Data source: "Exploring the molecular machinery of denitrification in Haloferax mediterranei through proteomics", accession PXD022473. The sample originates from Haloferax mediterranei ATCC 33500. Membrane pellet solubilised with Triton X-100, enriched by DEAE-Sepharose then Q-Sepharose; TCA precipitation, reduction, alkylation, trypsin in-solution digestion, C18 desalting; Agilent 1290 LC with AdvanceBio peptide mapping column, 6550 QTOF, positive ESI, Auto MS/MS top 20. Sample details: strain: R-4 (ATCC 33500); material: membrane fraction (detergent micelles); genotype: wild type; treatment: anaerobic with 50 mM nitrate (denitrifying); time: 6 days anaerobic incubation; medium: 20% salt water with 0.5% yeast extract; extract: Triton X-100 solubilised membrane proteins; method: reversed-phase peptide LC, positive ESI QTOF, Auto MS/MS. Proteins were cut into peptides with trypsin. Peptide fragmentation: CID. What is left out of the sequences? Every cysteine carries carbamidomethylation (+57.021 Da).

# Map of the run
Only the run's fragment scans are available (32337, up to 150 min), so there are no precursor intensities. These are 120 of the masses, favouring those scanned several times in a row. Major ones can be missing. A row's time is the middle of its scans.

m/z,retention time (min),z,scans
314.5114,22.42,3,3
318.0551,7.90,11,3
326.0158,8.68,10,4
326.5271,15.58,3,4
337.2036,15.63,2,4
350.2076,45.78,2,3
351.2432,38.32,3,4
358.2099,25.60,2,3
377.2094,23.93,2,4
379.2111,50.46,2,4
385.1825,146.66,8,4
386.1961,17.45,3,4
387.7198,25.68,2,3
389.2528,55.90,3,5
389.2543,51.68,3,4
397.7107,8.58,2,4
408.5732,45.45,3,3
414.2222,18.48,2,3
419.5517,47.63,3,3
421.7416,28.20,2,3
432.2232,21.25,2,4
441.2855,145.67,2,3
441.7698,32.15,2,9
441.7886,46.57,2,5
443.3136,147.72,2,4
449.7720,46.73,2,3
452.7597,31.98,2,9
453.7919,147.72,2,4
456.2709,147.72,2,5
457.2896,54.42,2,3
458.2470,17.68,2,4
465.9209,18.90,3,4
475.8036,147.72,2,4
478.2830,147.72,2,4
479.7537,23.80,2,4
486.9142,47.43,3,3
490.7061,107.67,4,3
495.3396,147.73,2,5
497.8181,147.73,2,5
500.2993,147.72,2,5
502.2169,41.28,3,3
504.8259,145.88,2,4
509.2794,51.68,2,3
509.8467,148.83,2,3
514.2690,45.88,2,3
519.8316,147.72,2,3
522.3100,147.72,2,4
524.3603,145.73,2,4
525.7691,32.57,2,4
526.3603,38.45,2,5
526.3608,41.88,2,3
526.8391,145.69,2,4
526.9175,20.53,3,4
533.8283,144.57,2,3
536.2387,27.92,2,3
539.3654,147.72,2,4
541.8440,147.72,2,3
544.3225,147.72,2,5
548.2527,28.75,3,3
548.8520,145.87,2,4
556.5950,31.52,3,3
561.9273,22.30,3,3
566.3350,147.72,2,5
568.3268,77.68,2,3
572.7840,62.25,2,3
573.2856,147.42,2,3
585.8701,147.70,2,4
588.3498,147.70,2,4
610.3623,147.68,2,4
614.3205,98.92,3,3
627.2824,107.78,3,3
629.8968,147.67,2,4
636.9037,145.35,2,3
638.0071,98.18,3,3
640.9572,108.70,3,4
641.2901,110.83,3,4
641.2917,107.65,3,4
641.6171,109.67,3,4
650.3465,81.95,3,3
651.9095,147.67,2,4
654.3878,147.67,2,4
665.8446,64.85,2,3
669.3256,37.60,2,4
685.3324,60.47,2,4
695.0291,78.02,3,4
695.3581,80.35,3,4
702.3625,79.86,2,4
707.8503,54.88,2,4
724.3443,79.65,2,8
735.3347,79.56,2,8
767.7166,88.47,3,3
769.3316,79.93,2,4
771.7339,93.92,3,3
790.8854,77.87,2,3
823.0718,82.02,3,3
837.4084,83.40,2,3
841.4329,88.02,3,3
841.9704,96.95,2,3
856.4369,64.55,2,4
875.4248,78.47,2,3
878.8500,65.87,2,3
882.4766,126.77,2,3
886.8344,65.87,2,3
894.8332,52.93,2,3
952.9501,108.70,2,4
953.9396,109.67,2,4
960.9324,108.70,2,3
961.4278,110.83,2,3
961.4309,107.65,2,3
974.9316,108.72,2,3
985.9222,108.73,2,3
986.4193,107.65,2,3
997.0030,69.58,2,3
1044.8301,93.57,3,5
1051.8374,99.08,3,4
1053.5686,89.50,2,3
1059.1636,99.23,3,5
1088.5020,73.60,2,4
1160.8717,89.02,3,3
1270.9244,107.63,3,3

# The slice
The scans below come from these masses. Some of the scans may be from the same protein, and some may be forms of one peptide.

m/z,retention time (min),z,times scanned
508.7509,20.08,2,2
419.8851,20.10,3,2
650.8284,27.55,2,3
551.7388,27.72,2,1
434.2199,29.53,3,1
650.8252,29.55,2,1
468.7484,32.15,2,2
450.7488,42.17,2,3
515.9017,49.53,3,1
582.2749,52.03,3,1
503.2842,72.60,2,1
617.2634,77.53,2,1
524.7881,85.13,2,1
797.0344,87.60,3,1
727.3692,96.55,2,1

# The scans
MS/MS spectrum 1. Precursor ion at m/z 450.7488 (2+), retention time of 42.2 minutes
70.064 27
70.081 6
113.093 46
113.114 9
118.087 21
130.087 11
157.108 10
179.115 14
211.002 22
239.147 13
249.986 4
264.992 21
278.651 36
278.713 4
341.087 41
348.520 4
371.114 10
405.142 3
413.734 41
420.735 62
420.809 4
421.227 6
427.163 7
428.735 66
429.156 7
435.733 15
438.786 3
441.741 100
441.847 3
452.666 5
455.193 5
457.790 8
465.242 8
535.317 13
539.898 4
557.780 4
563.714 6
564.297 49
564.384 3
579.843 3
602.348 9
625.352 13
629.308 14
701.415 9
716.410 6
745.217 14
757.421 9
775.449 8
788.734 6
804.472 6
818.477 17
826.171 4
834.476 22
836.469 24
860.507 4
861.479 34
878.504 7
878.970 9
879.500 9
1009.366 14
Call: none found

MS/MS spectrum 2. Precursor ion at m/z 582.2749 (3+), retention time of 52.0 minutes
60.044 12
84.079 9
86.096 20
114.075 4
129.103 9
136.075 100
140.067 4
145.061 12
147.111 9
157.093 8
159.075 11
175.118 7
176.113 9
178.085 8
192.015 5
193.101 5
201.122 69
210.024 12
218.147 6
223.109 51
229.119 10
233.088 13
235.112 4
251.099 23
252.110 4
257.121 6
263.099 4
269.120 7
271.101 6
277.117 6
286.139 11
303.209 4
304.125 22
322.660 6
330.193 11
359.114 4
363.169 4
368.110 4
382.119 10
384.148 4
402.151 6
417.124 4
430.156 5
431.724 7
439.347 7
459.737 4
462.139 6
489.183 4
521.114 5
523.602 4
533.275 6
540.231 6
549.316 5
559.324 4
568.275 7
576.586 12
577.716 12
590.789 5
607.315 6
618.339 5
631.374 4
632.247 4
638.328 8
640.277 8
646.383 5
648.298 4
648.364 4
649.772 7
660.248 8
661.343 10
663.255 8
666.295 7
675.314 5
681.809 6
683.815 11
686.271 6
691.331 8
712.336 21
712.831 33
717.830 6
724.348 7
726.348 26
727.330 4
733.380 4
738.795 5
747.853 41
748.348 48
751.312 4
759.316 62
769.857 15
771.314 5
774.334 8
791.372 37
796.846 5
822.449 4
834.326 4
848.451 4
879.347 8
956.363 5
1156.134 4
Call: YSAGADDFEK[+43.0058]WEKR 55%; YSAGADDFEKWEK[+43.0058]R 25%
From: Small ribosomal subunit protein uS8 (rps8P, I3R7P4), if the peptide is right
What each peak is for the first candidate: immonium S 60.044, immonium K-NH3 84.079, immonium Y 136.075, y1 175.118, a2 223.109, b2-H2O 233.088, b2 251.099, y2 303.209, b3-H2O 304.125, y6^2+ 459.737, y7^2+ 533.275, prec-NH3^3+ 576.586, y8^2+ 590.789, y4 618.339, y9^2+ 648.298, y10-NH3^2+ 675.314, y10^2+ 683.815, y11^2+ 712.336, y11^2+ 13C 712.831, y12^2+ 747.853, y13^2+ 791.372, b9 956.363

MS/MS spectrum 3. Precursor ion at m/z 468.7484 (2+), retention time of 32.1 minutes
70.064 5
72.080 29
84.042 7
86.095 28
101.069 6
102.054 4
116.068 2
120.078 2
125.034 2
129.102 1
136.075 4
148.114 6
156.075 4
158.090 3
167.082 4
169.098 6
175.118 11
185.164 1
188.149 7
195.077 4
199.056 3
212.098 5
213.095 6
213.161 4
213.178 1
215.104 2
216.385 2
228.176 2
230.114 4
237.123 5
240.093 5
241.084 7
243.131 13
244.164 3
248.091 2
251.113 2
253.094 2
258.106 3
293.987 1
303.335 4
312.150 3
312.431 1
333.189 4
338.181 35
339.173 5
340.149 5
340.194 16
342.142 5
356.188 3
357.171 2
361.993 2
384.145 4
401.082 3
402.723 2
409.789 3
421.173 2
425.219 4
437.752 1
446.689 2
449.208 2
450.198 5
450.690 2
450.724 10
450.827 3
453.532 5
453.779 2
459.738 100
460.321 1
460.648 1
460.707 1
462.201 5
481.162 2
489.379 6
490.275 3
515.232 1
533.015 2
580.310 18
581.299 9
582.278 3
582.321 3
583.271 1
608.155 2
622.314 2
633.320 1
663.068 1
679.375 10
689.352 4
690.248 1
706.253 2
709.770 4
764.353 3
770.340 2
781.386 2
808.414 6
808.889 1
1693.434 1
Call: QEVLEYR 90%
From: Uncharacterized protein (HFX_0026, I3R0L0)
What each peak is: immonium V 72.080, immonium L/I 86.095, a1 101.069, immonium E 102.054, immonium Y 136.075, y1-NH3 158.090, y1 175.118, int VL-CO 185.164, int VL 213.161, a2 230.114, b2-NH3 241.084, int LE 243.131, b2 258.106, y2 338.181, b3-H2O 339.173, b3-NH3 340.149, y5^2+ 340.194, b3 357.171, y3-H2O 449.208, y3-NH3 450.198, prec-H2O^2+ 459.738, y4 580.310, b5-H2O 581.299, b5-NH3 582.278, y5 679.375, y6 808.414

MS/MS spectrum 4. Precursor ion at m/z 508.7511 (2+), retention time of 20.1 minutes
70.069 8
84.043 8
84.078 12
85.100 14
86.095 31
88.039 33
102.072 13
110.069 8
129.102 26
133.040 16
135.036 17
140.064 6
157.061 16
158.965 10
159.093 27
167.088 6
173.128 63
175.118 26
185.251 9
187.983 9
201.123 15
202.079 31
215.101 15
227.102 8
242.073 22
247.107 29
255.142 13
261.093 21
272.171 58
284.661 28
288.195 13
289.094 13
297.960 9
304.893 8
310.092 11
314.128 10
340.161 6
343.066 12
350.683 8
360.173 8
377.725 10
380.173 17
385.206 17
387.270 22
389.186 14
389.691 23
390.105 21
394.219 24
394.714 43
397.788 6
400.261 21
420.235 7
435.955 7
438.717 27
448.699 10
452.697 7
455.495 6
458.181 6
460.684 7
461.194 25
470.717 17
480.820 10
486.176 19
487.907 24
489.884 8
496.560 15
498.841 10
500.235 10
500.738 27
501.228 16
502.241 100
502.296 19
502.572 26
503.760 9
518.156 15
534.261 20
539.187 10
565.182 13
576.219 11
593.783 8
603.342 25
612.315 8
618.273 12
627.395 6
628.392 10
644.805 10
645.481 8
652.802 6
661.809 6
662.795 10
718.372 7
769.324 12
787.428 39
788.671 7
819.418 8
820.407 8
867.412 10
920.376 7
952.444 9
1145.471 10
Call: NDCGAVKPR 98%
From: Small ribosomal subunit protein uS8 (rps8P, I3R7P4)
What each peak is: immonium D 88.039, y1 175.118, a2 202.079, y2-NH3 255.142, y2 272.171, b3 390.105, y7^2+ 394.219, y3 400.261, prec-NH3^2+ 500.235, b5 518.156, y6 627.395, y7 787.428

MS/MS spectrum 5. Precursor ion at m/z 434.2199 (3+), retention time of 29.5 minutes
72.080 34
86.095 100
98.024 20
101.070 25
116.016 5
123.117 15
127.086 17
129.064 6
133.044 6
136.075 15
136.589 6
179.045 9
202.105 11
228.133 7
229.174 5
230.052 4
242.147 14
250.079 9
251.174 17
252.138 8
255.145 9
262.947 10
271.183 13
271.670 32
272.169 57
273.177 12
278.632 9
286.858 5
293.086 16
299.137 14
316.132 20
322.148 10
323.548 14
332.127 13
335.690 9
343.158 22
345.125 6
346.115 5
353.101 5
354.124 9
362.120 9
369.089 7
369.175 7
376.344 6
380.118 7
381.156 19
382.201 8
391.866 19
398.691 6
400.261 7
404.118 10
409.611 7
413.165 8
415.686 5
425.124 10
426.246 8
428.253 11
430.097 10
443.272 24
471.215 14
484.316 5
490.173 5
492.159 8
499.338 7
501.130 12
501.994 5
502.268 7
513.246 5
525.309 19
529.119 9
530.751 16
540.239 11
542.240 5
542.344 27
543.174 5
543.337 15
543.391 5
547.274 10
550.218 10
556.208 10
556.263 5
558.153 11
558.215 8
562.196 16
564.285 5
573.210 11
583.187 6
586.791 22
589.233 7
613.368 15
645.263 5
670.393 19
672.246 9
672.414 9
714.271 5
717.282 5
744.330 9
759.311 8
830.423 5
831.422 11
Call: GAINDCGAVK[+43.0058]PR 90%
From: Small ribosomal subunit protein uS8 (rps8P, I3R7P4)
What each peak is: immonium V 72.080, immonium L/I 86.095, a2 101.070, b2 129.064, immonium C(cam) 133.044, y2^2+ 136.589, int GAV 228.133, b3 242.147, y2-NH3 255.145, y4^2+ 271.670, y2 272.169, int IND 343.158, int DCGA 404.118, y3-NH3 426.246, y3 443.272, b5 471.215, y4-NH3 525.309, y4 542.344, y10^2+ 586.791, y5 613.368, y6 670.393, b8 759.311, y7 830.423

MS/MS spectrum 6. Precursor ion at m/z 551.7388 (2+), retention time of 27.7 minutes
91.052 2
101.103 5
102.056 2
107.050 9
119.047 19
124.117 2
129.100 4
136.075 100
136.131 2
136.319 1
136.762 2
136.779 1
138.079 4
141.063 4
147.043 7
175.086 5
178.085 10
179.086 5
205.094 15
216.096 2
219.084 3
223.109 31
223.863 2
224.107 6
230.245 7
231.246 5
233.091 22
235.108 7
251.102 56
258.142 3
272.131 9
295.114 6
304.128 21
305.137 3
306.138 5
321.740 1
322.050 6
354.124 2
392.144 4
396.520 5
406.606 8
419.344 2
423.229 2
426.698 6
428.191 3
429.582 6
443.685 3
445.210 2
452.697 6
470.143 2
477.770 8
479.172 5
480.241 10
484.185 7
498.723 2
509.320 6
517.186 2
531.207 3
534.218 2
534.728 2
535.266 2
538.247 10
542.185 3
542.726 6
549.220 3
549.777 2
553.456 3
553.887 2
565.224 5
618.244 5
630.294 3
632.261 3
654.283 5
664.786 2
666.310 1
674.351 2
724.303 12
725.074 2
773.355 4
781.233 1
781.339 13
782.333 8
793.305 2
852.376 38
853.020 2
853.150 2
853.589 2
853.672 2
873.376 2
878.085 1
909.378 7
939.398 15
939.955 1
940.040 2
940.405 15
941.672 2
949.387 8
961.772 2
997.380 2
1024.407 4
Call: YSAGADDFEK 99%
From: Small ribosomal subunit protein uS8 (rps8P, I3R7P4)
What each peak is: immonium E 102.056, immonium Y 136.075, int SAG 216.096, a2 223.109, b2-H2O 233.091, b2 251.102, y2-H2O 258.142, b3-H2O 304.128, int DFE 392.144, y3 423.229, y8^2+ 426.698, y4 538.247, prec-H2O^2+ 542.726, b6 565.224, y6 724.303, y7 781.339, y8 852.376, y9 939.398, y9 13C 940.405

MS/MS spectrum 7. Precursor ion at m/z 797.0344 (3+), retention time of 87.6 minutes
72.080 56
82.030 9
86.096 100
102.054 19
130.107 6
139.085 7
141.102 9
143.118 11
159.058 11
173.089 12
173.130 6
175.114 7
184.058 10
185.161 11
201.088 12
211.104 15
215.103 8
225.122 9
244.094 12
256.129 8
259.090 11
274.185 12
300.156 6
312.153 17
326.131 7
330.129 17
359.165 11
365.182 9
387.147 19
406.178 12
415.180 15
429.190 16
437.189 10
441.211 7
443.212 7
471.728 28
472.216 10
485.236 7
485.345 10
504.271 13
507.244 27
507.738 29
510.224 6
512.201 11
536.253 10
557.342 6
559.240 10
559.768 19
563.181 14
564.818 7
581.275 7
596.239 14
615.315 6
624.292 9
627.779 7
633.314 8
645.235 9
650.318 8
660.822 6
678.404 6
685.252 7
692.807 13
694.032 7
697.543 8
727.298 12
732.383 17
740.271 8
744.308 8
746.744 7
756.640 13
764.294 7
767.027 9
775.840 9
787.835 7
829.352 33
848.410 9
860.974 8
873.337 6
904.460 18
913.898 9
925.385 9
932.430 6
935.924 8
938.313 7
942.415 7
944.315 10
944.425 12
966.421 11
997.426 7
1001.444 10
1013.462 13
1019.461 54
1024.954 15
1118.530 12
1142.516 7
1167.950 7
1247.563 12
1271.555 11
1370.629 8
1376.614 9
Call: HM[+15.9949]TTLNDLAEEVDGDVEETVR 99%
From: Uncharacterized protein (HFX_0026, I3R0L0)
What each peak is: immonium V 72.080, immonium L/I 86.096, immonium E 102.054, y2 274.185, int DLA 300.156, int AEE 330.129, int VDGD 387.147, b7-H2O^2+ 406.178, b7^2+ 415.180, int LAEE 443.212, b8^2+ 471.728, y4 504.271, b9^2+ 507.244, y10^2+ 559.768, y5-H2O 615.315, y11^2+ 624.292, b11-NH3^2+ 627.779, y5 633.314, y6 732.383, b7 829.352, y9-H2O 1001.444, b9 1013.462, y9 1019.461, y10 1118.530, b10 1142.516, y11 1247.563, b11 1271.555, b12 1370.629, y12 1376.614

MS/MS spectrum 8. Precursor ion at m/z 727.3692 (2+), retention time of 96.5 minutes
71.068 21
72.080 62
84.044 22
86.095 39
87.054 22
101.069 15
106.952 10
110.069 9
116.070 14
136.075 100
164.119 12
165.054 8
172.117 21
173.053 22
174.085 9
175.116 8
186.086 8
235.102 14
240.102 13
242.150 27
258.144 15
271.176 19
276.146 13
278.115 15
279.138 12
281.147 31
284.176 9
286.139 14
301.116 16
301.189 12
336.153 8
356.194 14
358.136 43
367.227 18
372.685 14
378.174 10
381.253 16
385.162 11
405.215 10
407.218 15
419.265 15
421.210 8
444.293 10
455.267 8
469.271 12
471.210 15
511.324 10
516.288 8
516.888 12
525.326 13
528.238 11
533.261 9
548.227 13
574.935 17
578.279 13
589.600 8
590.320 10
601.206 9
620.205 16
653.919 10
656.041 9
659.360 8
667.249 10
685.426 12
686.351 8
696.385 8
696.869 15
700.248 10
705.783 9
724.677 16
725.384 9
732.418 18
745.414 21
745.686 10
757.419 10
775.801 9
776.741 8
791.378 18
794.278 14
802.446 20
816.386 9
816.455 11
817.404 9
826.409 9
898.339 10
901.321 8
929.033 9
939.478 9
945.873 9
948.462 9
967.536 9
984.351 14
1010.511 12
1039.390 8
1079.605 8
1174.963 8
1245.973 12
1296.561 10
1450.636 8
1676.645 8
Call: [+43.0058]-EQGIGGQIIAYVY 75%
From: Small ribosomal subunit protein uS8 (rps8P, I3R7P4), if the peptide is right
What each peak is: immonium V 72.080, immonium E-H2O 84.044, immonium L/I 86.095, immonium Q 101.069, immonium Y 136.075, b1 173.053, y2 281.147, b2 301.116, b3 358.136, b4 471.210, b5 528.238, b8 826.409, b9 939.478, b10 1010.511

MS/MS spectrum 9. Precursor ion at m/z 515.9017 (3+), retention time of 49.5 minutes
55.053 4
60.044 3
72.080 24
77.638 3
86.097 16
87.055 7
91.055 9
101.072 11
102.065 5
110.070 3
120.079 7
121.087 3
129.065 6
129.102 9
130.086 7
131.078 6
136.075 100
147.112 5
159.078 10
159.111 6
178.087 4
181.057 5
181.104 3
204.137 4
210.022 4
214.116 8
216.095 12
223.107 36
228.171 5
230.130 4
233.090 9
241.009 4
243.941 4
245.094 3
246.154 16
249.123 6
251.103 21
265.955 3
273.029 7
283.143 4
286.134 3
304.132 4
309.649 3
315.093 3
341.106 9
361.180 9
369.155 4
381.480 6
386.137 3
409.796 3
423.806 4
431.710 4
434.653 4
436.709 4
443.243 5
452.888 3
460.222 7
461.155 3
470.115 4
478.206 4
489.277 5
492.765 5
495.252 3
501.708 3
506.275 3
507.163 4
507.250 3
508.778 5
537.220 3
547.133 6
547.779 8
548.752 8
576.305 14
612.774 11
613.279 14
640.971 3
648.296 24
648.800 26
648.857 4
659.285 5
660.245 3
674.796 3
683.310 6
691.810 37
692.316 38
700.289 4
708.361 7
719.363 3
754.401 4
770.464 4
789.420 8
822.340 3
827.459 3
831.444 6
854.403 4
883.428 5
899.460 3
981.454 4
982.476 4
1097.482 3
Compared with scan 6, this peptide measures about 443.22 Da heavier. Shared peaks include scan 6's b2. Moved by the same mass, divided by the ion's charge: that scan's y4 to 981.454 (y7 here), y8^2+ to 648.296 (y11^2+ here).
Call: YSAGADDFEKWEK 99%
From: Small ribosomal subunit protein uS8 (rps8P, I3R7P4)
What each peak is: immonium S 60.044, immonium F 120.079, y1-H2O 129.102, y1-NH3 130.086, immonium Y 136.075, y1 147.112, int SAG 216.095, a2 223.107, b2-H2O 233.090, b2 251.103, b3-H2O 304.132, y8^2+ 548.752, y10^2+ 612.774, y10^2+ 13C 613.279, y11^2+ 648.296, y11^2+ 13C 648.800, y12-NH3^2+ 683.310, y12^2+ 691.810, y12^2+ 13C 692.316, b12^2+ 700.289, y5 719.363, y7 981.454

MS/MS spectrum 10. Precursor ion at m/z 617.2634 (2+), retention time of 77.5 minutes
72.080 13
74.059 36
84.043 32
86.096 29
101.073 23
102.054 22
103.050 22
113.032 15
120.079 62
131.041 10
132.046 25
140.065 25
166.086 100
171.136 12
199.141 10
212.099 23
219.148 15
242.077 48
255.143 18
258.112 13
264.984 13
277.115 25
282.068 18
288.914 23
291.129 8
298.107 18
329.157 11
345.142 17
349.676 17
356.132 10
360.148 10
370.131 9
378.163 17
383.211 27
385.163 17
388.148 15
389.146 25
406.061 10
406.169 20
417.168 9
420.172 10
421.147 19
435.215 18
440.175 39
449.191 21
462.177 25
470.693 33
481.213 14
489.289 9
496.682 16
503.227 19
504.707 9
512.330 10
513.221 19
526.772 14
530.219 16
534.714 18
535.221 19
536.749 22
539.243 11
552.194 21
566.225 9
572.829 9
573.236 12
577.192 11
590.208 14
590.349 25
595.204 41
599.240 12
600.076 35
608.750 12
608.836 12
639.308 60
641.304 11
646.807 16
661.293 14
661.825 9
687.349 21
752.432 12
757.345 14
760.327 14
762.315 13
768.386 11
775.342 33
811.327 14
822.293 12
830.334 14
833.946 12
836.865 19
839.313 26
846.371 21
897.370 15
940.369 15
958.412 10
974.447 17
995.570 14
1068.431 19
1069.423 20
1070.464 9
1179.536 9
Call: not identified

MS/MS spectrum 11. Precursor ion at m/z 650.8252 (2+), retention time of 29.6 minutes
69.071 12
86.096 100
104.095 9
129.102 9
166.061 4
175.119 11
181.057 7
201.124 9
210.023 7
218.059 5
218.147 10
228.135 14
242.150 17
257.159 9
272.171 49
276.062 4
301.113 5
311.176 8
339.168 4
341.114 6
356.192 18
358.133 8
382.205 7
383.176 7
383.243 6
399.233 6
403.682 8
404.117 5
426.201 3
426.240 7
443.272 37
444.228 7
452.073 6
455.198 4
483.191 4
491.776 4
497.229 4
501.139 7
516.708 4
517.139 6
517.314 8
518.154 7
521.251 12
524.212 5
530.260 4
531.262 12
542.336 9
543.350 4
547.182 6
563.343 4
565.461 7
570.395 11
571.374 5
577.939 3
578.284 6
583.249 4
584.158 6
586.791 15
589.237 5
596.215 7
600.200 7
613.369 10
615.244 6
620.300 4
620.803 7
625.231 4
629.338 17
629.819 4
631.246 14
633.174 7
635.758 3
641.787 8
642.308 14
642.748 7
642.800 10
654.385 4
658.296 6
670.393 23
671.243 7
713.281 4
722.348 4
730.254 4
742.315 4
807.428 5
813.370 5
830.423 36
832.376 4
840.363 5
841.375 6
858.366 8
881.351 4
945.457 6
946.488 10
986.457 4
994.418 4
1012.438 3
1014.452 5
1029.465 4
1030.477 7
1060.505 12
The same neutral mass as scan 5, at another charge and at about the same time. Recurring here: scan 5's b3, y2, y3, y4, y5, y6, y7 and y10^2+.
Call: GAINDCGAVK[+43.0058]PR 90%
From: Small ribosomal subunit protein uS8 (rps8P, I3R7P4)
What each peak is: immonium L/I 86.096, y1 175.119, int CG 218.059, int IN 228.135, b3 242.150, y2 272.171, int DC 276.062, b4-NH3 339.168, b4 356.192, int GAVK[+43.0058] 399.233, int DCGA 404.117, y3-NH3 426.240, y3 443.272, y9-H2O^2+ 521.251, y9^2+ 530.260, y4 542.336, y10-NH3^2+ 578.284, y10^2+ 586.791, y5 613.369, b6 631.246, prec-NH3^2+ 642.308, y6 670.393, b7-NH3 671.243, y7 830.423, b9-H2O 840.363, b9 858.366, y8 945.457, b10-NH3 1012.438, b10 1029.465

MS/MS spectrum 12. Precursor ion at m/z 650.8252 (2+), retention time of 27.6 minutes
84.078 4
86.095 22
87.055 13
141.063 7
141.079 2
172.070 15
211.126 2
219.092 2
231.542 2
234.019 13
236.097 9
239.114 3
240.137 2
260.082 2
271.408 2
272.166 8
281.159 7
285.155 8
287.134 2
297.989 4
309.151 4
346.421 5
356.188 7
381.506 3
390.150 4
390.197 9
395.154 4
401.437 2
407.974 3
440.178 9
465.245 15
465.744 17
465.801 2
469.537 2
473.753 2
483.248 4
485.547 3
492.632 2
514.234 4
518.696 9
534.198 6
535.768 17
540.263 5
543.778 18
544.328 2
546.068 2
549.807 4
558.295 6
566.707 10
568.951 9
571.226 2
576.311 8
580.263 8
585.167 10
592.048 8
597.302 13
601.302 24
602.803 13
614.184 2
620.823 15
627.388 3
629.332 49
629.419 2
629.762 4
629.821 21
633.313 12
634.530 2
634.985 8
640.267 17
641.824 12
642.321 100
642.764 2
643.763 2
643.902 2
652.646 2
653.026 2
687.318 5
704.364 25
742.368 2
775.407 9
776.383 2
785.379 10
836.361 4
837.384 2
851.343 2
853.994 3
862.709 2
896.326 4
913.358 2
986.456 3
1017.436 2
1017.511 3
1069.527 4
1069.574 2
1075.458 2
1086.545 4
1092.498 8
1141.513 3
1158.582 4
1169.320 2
Call: unidentified

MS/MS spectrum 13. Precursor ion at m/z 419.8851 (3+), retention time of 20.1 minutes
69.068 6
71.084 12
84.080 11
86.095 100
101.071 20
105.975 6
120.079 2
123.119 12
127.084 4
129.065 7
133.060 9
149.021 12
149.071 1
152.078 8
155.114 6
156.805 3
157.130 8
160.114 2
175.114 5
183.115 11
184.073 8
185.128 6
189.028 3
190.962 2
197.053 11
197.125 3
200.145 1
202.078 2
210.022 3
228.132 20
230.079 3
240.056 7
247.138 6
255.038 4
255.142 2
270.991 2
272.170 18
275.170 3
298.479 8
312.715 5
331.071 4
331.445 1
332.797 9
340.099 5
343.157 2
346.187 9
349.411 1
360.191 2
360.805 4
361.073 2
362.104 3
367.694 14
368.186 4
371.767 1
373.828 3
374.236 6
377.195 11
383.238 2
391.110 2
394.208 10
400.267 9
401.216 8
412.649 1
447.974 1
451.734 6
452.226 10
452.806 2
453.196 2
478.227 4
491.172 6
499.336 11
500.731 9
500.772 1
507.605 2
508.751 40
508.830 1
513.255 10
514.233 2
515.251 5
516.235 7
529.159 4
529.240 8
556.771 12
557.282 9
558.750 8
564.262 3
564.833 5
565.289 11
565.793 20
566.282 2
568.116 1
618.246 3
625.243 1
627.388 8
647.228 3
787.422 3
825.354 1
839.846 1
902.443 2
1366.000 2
Against scan 11, the neutral mass is about 43.00 Da lighter. Recurring here: that scan's y2. Shifted by that mass: that scan's y3 to 400.267, y4 to 499.336, y6 to 627.388, y7 to 787.422, y8 to 902.443.
Call: GAINDCGAVKPR 99%
From: Small ribosomal subunit protein uS8 (rps8P, I3R7P4)
What each peak is: immonium K-NH3 84.080, immonium L/I 86.095, a2 101.071, b2 129.065, int GAV 228.132, y2-NH3 255.142, y2 272.170, int IND 343.157, y10^3+ 377.195, y3-NH3 383.238, y3 400.267, y8^2+ 451.734, y4 499.336, y9^2+ 508.751, y10-NH3^2+ 556.771, y10^2+ 565.289, y6 627.388, y7 787.422, y8 902.443

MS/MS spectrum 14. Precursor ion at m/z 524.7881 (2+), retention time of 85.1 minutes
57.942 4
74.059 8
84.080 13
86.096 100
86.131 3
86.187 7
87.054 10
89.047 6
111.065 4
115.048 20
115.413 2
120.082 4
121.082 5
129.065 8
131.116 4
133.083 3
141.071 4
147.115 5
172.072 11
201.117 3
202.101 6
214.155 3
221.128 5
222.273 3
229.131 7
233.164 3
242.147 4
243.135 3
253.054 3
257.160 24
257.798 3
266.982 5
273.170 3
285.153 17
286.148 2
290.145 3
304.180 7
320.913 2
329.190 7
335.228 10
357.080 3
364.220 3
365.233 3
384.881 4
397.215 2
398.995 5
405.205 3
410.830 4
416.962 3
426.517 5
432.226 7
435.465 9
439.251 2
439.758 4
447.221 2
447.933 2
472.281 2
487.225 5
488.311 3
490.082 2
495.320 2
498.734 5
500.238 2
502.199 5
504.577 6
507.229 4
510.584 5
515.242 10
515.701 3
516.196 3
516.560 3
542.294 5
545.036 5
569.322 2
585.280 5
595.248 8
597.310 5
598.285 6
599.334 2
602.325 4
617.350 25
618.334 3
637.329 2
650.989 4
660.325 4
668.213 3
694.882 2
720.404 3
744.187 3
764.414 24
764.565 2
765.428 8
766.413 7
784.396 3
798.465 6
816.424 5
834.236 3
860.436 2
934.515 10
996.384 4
Call: [+43.0058]-AGLFEVELK 90%
From: Small ribosomal subunit protein uS8 (rps8P, I3R7P4)
What each peak is: immonium K-NH3 84.080, immonium L/I 86.096, a1 87.054, b1 115.048, immonium F 120.082, y1 147.115, b2 172.072, a3 257.160, b3 285.153, b4 432.226, y7^2+ 439.251, int GLFE 447.221, y4 488.311, y5-H2O 599.334, y5 617.350, b6 660.325, y6 764.414, y8 934.515

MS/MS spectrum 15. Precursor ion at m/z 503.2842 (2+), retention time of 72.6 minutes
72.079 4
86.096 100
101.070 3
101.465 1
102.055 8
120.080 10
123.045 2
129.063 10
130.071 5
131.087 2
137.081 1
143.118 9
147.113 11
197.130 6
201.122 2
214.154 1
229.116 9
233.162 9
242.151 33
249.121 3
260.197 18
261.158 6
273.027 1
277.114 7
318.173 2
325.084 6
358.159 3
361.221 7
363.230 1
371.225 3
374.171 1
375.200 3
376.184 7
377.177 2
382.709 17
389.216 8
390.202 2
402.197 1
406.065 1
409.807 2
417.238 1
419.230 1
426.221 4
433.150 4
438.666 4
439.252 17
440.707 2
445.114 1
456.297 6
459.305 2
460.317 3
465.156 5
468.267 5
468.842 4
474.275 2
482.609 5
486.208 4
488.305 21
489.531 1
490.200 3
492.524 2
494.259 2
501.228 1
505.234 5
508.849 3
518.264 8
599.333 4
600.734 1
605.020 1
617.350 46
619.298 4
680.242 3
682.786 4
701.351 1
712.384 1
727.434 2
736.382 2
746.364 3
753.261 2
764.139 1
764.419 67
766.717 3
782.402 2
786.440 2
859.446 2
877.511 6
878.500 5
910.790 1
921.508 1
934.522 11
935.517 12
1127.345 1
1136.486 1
Compared with scan 14, the neutral mass is about 43.01 Da lighter. Shared peaks include that scan's y1, y4, y5, y6, y7^2+ and y8. Shifted by that mass: that scan's b3 to 242.151, b4 to 389.216.
Call: AGLFEVELK 99%
From: Small ribosomal subunit protein uS8 (rps8P, I3R7P4)
What each peak is: immonium V 72.079, immonium L/I 86.096, a2 101.070, immonium E 102.055, immonium F 120.080, y1 147.113, int EV-CO 201.122, a3 214.154, int EV 229.116, int LF-CO 233.162, b3 242.151, y2 260.197, int LF 261.158, int EVE 358.159, a4 361.221, y3-H2O 371.225, int FEV 376.184, y6^2+ 382.709, b4 389.216, int LFE 390.202, y7^2+ 439.252, y4 488.305, b5 518.264, y5-H2O 599.333, y5 617.350, b7 746.364, y6 764.419, b8 859.446, y7 877.511, y8 934.522, y8 13C 935.517

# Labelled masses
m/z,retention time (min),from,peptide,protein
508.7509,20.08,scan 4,NDCGAVKPR,rps8P
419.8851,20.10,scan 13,GAINDCGAVKPR,rps8P
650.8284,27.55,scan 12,no label,-
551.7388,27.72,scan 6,YSAGADDFEK,rps8P
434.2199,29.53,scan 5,GAINDCGAVK[+43.0058]PR,rps8P
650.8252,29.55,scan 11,GAINDCGAVK[+43.0058]PR,rps8P
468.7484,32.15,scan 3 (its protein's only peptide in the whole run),QEVLEYR,Uncharacterized protein (I3R0L0) (rests on one peptide)
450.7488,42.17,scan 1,no label,-
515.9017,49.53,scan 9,YSAGADDFEKWEK,rps8P
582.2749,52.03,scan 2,YSAGADDFEK[+43.0058]WEKR (uncertain),"rps8P, if the peptide is right"
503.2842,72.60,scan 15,AGLFEVELK,rps8P
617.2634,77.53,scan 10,no label,-
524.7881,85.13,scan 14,[+43.0058]-AGLFEVELK,rps8P
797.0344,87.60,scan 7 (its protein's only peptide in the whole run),HM[+15.9949]TTLNDLAEEVDGDVEETVR,Uncharacterized protein (I3R0L0) (rests on one peptide)
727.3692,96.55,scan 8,[+43.0058]-EQGIGGQIIAYVY (uncertain),"rps8P, if the peptide is right"

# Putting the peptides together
- Scans 3 and 7: 2 peptides of Uncharacterized protein (HFX_0026, I3R0L0). These scans cover residues 53-73 and 77-83 of its 89 residues.
- Scans 4, 5, 6, 9, 11, 13, 14 and 15: 5 peptides of Small ribosomal subunit protein uS8 (rps8P, I3R7P4). These scans cover residues 58-91 of its 130 residues. Scans 2 and 8 may belong here too.